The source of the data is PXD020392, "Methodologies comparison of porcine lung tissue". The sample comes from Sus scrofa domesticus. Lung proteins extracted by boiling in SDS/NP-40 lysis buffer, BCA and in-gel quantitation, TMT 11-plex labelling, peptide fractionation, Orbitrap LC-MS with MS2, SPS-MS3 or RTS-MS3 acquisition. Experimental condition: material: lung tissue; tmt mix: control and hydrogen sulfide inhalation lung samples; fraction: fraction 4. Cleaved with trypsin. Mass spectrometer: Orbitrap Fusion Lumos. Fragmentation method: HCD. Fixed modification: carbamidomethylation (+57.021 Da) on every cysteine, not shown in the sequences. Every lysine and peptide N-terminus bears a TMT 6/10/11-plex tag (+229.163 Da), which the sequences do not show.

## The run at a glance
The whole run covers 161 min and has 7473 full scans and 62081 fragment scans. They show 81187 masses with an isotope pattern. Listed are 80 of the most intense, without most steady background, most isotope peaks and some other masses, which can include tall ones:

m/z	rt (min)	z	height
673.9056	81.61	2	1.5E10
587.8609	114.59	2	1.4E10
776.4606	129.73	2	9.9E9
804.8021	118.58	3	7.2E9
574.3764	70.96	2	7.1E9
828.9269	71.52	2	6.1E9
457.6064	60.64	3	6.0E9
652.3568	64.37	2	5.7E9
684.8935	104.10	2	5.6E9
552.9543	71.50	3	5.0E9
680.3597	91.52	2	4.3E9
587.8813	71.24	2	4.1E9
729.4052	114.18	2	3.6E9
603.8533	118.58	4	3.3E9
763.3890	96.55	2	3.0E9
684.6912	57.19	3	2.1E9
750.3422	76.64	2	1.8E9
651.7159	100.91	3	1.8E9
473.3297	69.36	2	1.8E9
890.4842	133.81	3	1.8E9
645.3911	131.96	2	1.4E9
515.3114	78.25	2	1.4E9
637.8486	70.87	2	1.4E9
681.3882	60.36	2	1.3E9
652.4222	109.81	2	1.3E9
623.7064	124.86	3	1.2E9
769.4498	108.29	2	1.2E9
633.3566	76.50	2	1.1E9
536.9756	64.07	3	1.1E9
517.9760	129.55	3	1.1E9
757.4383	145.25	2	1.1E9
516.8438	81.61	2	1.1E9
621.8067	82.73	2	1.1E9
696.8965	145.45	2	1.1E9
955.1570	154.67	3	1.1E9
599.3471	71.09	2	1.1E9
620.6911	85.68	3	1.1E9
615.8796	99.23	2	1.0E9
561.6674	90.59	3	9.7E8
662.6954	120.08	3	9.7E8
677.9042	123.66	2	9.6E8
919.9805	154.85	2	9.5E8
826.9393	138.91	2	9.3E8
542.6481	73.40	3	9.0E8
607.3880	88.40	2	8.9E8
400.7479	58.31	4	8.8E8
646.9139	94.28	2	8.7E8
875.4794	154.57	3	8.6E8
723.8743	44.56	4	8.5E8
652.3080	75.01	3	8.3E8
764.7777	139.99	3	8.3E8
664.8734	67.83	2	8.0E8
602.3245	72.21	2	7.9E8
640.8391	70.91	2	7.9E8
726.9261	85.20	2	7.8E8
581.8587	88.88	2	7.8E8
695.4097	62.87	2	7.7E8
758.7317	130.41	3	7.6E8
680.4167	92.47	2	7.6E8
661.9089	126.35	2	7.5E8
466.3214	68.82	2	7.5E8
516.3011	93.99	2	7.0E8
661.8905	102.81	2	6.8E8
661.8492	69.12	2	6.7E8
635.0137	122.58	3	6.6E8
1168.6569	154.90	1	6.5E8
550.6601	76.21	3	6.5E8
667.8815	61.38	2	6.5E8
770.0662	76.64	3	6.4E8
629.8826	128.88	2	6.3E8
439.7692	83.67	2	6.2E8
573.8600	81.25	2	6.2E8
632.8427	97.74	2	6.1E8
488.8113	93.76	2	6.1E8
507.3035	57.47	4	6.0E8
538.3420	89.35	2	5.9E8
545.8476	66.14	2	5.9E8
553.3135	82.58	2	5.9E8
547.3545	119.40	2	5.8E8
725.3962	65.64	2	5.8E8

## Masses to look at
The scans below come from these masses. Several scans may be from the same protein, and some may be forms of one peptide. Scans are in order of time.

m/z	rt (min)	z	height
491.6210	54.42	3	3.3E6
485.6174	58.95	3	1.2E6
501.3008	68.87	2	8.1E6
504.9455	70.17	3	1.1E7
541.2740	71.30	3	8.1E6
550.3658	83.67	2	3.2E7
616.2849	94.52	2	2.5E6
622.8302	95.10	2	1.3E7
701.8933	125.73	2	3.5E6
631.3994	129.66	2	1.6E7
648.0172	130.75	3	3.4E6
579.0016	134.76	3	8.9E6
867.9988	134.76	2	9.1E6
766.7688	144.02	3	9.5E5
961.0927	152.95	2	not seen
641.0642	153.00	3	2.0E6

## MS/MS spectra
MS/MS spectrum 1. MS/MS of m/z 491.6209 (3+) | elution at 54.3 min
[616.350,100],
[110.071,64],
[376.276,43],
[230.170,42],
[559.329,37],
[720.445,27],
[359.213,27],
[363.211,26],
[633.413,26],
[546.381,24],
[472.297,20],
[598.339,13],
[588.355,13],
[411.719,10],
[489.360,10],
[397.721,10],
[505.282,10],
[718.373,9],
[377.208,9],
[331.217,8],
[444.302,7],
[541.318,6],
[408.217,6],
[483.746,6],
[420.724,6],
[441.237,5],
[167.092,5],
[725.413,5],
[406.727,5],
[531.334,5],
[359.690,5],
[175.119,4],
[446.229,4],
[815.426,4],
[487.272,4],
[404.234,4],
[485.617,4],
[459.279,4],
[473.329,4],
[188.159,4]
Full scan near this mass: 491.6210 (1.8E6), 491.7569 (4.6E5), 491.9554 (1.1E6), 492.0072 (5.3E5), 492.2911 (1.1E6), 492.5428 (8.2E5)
Interpreted peaks:
110.071 immonium H
230.170 tag ion
331.217 a1
359.213 b1
376.276 y1
377.208 b5²⁺
411.719 b6-H2O²⁺
420.724 b6²⁺
444.302 a2
472.297 b2
483.746 b8-H2O²⁺
485.617 parent-H2O³⁺
489.360 y2
531.334 a3
541.318 b3-H2O
546.381 y3
559.329 b3
588.355 a4
598.339 b4-H2O
616.350 b4
633.413 y4
720.445 y5
Call: EISGHSSGIK
ID confidence: almost certain
Protein: Serine-threonine kinase receptor-associated protein (STRAP, A0A8D2C8Q0)

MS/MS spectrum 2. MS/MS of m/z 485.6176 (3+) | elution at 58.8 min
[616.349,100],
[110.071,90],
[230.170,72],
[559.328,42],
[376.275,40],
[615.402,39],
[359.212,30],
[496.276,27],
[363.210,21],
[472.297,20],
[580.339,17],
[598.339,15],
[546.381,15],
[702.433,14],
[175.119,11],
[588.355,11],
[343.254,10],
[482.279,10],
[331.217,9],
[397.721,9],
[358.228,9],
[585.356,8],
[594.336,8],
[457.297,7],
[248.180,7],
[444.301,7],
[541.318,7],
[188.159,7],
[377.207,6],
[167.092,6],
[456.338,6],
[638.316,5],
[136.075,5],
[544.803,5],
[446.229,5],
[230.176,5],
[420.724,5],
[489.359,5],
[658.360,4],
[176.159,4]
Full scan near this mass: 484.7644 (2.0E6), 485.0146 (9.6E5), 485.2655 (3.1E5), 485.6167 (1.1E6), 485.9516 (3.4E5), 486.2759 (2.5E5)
Against scan 1, this peptide measures about 18.01 Da lighter. The peaks in common include scan 1's b2, b3, b4, b5²⁺, b6²⁺, y1, y2 and y3. Shifted by that mass: scan 1's y4 to 615.402, y5 to 702.433.
Interpreted peaks:
110.071 immonium H
230.170 tag ion
331.217 a1
359.212 b1
376.275 y1
377.207 b5²⁺
420.724 b6²⁺
444.301 a2
446.229 b7-H2O²⁺
472.297 b2
489.359 y2
541.318 b3-H2O
546.381 y3
559.328 b3
588.355 a4
598.339 b4-H2O
615.402 y4
616.349 b4
702.433 y5
Call: EISGHSS(-h2o)GIK
ID confidence: highly likely
Protein: Serine-threonine kinase receptor-associated protein (STRAP, A0A8D2C8Q0)

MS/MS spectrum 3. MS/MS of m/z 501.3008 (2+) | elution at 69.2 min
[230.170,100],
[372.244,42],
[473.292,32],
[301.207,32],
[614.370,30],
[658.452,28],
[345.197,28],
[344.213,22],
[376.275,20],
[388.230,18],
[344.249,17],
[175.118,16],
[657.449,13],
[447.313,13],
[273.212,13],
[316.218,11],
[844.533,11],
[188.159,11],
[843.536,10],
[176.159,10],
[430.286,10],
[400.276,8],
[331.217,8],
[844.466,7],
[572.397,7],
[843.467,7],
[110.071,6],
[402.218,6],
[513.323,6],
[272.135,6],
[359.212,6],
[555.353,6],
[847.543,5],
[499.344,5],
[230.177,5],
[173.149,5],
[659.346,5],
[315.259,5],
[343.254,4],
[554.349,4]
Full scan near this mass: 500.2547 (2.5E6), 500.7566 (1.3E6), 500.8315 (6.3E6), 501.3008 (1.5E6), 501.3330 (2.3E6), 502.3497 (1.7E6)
Interpreted peaks:
175.118 y1
230.170 tag ion
272.135 y2-NH3
315.259 a1
343.254 b1
388.230 y3
400.276 b2
499.344 b3
614.370 b4
659.346 y6
Call: LGVDVNR
ID confidence: highly likely
Protein: Striatin-interacting protein 1 (STRIP1, A0A4X1TD37)

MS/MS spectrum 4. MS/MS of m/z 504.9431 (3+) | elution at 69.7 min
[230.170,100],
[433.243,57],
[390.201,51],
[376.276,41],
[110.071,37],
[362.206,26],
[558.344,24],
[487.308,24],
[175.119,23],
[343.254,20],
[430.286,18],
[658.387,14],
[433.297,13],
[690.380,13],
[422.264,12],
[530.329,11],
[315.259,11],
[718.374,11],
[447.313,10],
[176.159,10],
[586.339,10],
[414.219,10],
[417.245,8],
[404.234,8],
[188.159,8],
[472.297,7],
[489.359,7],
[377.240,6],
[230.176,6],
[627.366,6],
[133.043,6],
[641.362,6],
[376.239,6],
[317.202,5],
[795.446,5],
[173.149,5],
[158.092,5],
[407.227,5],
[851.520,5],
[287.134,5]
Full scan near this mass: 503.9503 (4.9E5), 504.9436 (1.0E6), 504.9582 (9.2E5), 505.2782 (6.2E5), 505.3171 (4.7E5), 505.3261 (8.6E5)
Interpreted peaks:
110.071 immonium H
133.043 immonium C(cam)
158.092 y1-NH3
175.119 y1
230.170 tag ion
287.134 y2-NH3
315.259 a1
343.254 b1
417.245 y3
430.286 b2
530.329 y4
558.344 b3
641.362 y5-NH3
658.387 y5
690.380 a4
718.374 b4
795.446 y6
Call: LSQCHQLLER
ID confidence: almost certain
Protein: T-cell surface glycoprotein CD5 (CD5, F1RIA2)

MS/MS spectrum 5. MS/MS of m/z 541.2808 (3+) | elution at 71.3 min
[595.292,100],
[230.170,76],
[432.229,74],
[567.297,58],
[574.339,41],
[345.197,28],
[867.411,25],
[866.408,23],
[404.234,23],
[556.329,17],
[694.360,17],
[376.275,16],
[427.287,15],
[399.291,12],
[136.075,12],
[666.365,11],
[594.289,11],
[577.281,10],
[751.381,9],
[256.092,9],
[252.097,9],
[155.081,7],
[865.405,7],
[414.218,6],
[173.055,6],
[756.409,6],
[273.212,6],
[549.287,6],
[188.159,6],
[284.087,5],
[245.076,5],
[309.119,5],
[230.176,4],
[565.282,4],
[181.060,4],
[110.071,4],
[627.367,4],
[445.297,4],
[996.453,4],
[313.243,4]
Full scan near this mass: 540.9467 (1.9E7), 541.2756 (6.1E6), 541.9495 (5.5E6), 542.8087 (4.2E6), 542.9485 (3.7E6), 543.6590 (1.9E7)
Interpreted peaks: none made
Call: no reliable match

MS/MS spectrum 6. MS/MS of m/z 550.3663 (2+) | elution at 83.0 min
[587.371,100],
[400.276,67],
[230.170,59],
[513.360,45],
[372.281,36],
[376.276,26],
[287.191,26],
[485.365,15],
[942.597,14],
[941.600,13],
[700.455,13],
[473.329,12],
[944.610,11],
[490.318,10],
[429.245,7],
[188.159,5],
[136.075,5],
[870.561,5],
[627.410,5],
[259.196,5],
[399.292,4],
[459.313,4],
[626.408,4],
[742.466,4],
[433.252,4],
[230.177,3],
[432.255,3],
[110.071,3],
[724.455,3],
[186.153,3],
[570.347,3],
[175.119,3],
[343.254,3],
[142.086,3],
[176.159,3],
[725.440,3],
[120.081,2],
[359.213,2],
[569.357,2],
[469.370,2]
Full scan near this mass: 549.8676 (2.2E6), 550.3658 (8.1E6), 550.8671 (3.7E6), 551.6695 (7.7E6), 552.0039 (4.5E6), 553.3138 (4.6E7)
Interpreted peaks:
230.170 tag ion
259.196 a1
287.191 b1
372.281 a2
376.276 y1
400.276 b2
485.365 a3
490.318 y3
513.360 b3
569.357 y4-H2O
570.347 y4-NH3
587.371 y4
700.455 y5
724.455 b6
Call: GLLPGGK
ID confidence: almost certain
Protein: Striatin-interacting protein 1 (STRIP1, A0A4X1TD37)

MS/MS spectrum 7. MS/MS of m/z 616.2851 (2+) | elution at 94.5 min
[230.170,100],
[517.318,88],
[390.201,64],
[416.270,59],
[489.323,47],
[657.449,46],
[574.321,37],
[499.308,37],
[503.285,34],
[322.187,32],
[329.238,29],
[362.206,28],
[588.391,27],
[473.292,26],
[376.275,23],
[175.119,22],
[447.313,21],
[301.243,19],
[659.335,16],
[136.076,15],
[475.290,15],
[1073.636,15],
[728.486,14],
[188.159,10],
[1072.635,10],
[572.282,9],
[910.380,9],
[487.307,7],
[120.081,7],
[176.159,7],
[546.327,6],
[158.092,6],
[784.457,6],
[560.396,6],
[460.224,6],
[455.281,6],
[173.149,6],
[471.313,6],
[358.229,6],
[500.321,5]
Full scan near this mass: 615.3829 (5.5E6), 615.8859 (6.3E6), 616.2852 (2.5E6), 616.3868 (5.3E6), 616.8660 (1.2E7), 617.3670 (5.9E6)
Interpreted peaks:
120.081 immonium F
158.092 y1-NH3
175.119 y1
230.170 tag ion
322.187 y2
362.206 a1
390.201 b1
910.380 b5
Call: CFEEDFR
ID confidence: highly likely
Protein: Striatin-interacting protein 1 (STRIP1, A0A4X1TD37)

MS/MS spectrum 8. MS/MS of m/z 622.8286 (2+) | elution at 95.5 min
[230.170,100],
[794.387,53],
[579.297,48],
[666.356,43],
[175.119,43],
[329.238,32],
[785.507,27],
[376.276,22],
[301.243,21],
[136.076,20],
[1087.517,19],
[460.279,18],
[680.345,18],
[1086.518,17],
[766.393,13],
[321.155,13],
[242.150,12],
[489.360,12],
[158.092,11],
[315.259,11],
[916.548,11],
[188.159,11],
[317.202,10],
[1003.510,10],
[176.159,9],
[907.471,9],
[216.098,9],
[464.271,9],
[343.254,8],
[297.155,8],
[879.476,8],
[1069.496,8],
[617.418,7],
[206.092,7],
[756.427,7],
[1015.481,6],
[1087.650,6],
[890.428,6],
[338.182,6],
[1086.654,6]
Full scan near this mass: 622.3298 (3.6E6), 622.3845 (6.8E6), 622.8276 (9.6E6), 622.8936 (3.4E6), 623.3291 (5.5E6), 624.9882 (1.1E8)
Interpreted peaks:
136.076 immonium Y
158.092 y1-NH3
175.119 y1
230.170 tag ion
317.202 b1
321.155 y2-NH3
338.182 y2
464.271 b2
579.297 b3
666.356 y5
680.345 b4
766.393 a5
794.387 b5
879.476 a6
907.471 b6
Call: SFDTNLYR
ID confidence: almost certain
Protein: DNA replication licensing factor MCM4 (MCM4, A0A4X1UAH3)
Probable second peptide in the scan: VMPAQLK/2 at m/z 622.89, with y1 376.276, b2 460.279, y2 489.360, y3 617.418, b5 756.427, y5 785.507, y6 916.548

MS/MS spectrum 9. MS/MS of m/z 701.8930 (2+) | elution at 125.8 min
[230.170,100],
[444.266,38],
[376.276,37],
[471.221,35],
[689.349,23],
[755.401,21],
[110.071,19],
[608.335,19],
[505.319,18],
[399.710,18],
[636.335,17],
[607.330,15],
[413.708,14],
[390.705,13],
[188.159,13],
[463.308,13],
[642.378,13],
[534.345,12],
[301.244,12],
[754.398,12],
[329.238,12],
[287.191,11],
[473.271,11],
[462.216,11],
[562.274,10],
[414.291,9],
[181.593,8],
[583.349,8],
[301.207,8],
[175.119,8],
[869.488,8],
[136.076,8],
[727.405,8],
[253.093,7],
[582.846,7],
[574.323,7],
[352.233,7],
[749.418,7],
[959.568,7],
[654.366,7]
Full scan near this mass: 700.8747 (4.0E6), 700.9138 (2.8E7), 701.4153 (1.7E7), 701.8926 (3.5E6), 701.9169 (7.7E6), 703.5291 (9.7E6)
Interpreted peaks:
136.076 immonium Y
230.170 tag ion
287.191 b1
376.276 y1
473.271 b2
608.335 a3
636.335 b3
654.366 y3
749.418 b4
Call: GWYLYDK
ID confidence: highly likely
Protein: Peroxisomal bifunctional enzyme (EHHADH, A0A8D1PFI4)

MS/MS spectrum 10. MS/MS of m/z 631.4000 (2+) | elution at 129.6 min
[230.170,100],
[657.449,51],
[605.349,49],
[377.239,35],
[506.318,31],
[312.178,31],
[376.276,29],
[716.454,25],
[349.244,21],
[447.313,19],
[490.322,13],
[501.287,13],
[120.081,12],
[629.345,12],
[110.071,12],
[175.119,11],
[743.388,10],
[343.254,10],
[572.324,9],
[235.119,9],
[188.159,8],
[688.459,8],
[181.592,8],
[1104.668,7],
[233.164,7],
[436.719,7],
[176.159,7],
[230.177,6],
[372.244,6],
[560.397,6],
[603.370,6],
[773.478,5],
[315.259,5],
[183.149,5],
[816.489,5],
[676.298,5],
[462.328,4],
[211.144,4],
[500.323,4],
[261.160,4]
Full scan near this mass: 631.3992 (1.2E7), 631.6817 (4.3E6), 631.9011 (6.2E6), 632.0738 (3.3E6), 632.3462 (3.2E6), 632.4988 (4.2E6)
Interpreted peaks:
120.081 immonium F
230.170 tag ion
349.244 a1
376.276 y1
377.239 b1
447.313 y2
462.328 a2
490.322 b2
560.397 y3
605.349 b3
657.449 y4
Call: FIDPLAK
ID confidence: almost certain
Protein: DNA replication licensing factor MCM4 (MCM4, A0A4X1UAH3)

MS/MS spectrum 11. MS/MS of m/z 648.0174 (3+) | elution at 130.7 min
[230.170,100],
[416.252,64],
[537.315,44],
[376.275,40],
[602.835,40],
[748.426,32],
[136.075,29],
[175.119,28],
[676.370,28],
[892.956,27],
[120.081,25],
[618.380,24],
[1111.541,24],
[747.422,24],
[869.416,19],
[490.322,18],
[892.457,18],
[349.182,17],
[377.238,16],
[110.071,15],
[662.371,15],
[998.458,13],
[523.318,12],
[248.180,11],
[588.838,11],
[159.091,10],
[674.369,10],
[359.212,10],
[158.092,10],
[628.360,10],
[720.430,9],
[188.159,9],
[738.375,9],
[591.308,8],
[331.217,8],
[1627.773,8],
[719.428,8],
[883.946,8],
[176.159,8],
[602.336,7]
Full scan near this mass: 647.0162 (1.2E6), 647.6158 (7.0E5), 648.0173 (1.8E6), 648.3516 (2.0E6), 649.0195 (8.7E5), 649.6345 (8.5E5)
Interpreted peaks:
120.081 immonium F
158.092 y1-NH3
175.119 y1
230.170 tag ion
331.217 a1
349.182 y3
359.212 b1
416.252 b3²⁺
537.315 b5²⁺
591.308 y5
602.835 b6²⁺
676.370 b7²⁺
738.375 y6
869.416 y7
998.458 y8
1111.541 y9
Call: EKDIEMFLESSR
ID confidence: almost certain
Protein: Striatin-interacting protein 1 (STRIP1, A0A4X1TD37)

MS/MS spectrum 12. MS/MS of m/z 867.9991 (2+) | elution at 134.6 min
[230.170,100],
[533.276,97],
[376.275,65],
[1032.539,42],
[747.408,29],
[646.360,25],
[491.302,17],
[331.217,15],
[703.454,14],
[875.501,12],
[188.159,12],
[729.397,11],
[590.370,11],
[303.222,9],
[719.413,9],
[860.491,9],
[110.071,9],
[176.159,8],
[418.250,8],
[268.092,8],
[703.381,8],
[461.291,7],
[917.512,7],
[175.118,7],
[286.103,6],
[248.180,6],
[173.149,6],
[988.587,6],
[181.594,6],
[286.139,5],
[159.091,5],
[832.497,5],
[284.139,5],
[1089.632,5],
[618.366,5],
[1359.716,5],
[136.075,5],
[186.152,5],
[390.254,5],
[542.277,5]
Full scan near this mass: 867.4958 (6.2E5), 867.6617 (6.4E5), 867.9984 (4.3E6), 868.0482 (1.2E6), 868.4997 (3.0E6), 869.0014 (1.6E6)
Interpreted peaks:
230.170 tag ion
286.139 int(LGD)
303.222 a1
331.217 b1
376.275 y1
390.254 a2
418.250 b2
491.302 y2
533.276 b3
590.370 y3
618.366 a4
646.360 b4
703.454 y4
719.413 a5
729.397 b5-H2O
747.408 b5
832.497 a6
860.491 b6
875.501 y6
917.512 b7
988.587 y7
1032.539 b8
1089.632 y8
1359.716 b11
Call: TSDLTLGDIVDK
ID confidence: almost certain
Protein: Peroxisomal bifunctional enzyme (EHHADH, A0A8D1PFI4)

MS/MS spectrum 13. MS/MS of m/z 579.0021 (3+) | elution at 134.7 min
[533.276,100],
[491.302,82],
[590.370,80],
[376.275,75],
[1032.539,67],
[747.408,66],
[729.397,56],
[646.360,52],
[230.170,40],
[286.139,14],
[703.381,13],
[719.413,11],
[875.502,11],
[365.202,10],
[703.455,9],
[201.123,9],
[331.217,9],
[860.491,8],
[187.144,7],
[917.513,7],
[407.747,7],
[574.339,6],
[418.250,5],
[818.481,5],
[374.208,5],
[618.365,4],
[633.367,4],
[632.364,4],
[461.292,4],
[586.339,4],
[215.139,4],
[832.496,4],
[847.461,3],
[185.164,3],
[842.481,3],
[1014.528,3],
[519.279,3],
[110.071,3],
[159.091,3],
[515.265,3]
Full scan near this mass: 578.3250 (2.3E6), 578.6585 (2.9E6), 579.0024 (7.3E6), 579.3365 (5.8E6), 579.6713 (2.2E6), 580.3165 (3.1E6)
Same neutral mass as scan 12, in a different charge state and at about the same time. Shared peaks include scan 12's b6, b7, b8, y1, y2, y3, y4 and y6.
Interpreted peaks:
187.144 int(LT-CO)
215.139 int(LT)
230.170 tag ion
286.139 int(LGD)
331.217 b1
376.275 y1
418.250 b2
491.302 y2
515.265 b3-H2O
533.276 b3
590.370 y3
618.365 a4
646.360 b4
703.455 y4
719.413 a5
729.397 b5-H2O
747.408 b5
818.481 y5
832.496 a6
842.481 b6-H2O
860.491 b6
875.502 y6
917.513 b7
1014.528 b8-H2O
1032.539 b8
Call: TSDLTLGDIVDK
ID confidence: almost certain
Protein: Peroxisomal bifunctional enzyme (EHHADH, A0A8D1PFI4)

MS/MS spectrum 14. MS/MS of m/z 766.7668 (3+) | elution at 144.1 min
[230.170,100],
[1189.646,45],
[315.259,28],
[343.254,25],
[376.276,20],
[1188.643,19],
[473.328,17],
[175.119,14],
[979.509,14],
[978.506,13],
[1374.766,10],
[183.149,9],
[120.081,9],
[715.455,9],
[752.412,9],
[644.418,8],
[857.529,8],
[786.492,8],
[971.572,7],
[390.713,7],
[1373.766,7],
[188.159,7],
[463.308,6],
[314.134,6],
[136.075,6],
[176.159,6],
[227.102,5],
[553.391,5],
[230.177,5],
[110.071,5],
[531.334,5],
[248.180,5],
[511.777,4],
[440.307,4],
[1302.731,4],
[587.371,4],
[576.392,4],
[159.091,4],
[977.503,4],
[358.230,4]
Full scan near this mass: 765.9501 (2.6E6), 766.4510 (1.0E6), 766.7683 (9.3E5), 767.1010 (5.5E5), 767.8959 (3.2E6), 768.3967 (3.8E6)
Interpreted peaks:
159.091 immonium W
230.170 tag ion
376.276 y1
473.328 y2
531.334 b3
587.371 y3
644.418 b4
715.455 b5
786.492 b6
857.529 b7
971.572 b8
Call: TSILAAANPIESQWNPK
ID confidence: almost certain
Protein: DNA replication licensing factor MCM4 (MCM4, A0A4X1UAH3)

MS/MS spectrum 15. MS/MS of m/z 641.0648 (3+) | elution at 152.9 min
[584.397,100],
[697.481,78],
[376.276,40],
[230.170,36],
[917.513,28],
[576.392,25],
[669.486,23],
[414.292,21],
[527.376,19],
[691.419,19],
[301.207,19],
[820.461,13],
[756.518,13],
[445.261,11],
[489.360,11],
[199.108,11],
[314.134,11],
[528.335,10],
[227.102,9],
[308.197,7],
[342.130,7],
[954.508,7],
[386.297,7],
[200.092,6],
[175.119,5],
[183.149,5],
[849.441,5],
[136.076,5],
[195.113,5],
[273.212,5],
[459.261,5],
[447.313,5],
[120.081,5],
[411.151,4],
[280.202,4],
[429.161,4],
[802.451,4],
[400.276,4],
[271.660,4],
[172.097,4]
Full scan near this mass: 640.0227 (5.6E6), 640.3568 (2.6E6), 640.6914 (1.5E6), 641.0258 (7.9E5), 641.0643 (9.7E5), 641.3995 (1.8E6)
Interpreted peaks:
195.113 int(PP)
199.108 int(PE-CO)
227.102 int(PE)
230.170 tag ion
273.212 a1
301.207 b1
308.197 int(LPP)
342.130 int(PED)
376.276 y1
386.297 a2
414.292 b2
429.161 int(PEDS)
459.261 y6²⁺
489.360 y2
527.376 b3
576.392 y3
584.397 b4
669.486 a5
691.419 y4
697.481 b5
802.451 y5-H2O
820.461 y5
917.513 y6
Call: AILGLPPLPEDSIK
ID confidence: almost certain
Protein: Striatin-interacting protein 1 (STRIP1, A0A4X1TD37)

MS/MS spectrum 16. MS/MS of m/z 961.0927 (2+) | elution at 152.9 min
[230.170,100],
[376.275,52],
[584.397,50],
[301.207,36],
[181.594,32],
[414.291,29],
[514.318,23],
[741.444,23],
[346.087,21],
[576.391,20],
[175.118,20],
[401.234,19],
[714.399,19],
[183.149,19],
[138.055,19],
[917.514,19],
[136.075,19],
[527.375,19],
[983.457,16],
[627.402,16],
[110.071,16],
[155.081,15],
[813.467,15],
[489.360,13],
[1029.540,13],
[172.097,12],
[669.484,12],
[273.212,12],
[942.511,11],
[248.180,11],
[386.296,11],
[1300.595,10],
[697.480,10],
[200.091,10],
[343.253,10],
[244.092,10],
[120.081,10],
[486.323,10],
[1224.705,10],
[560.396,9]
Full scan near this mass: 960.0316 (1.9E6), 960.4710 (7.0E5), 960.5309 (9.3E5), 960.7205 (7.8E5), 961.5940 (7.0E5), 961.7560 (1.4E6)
The same neutral mass as scan 15, at another charge and at about the same time. Shared peaks include scan 15's b2, b3, b4, b5, y1, y2, y3 and y6.
Interpreted peaks:
230.170 tag ion
273.212 a1
301.207 b1
376.275 y1
386.296 a2
414.291 b2
489.360 y2
527.375 b3
576.391 y3
584.397 b4
669.484 a5
697.480 b5
917.514 y6
1224.705 y9
Call: AILGLPPLPEDSIK
ID confidence: almost certain
Protein: Striatin-interacting protein 1 (STRIP1, A0A4X1TD37)

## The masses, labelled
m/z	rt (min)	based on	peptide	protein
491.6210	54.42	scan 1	EISGHSSGIK	STRAP
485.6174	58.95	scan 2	EISGHSS(-h2o)GIK	STRAP
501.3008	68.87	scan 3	LGVDVNR	STRIP1
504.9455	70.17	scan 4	LSQCHQLLER	CD5
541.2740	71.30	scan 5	unknown	-
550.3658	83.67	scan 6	GLLPGGK	STRIP1
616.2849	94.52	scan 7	CFEEDFR	STRIP1
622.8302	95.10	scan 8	SFDTNLYR	MCM4
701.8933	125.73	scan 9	GWYLYDK	EHHADH
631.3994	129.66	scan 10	FIDPLAK	MCM4
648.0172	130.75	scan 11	EKDIEMFLESSR	STRIP1
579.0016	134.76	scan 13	TSDLTLGDIVDK	EHHADH
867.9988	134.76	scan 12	TSDLTLGDIVDK	EHHADH
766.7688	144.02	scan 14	TSILAAANPIESQWNPK	MCM4
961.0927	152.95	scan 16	AILGLPPLPEDSIK	STRIP1
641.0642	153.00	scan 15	AILGLPPLPEDSIK	STRIP1

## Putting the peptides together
- Scans 3, 6, 7, 11, 15 and 16: 5 peptides of Striatin-interacting protein 1 (STRIP1, A0A4X1TD37). These scans cover residues 41-47, 100-106, 313-326, 430-441 and 563-569 of its 837 residues.
- Scans 8, 10 and 14: 3 peptides of DNA replication licensing factor MCM4 (MCM4, A0A4X1UAH3). These scans cover residues 192-198, 236-243 and 630-646 of its 882 residues.
- Scans 9, 12 and 13: 2 peptides of Peroxisomal bifunctional enzyme (EHHADH, A0A8D1PFI4). These scans cover residues 79-90 and 586-592 of its 731 residues.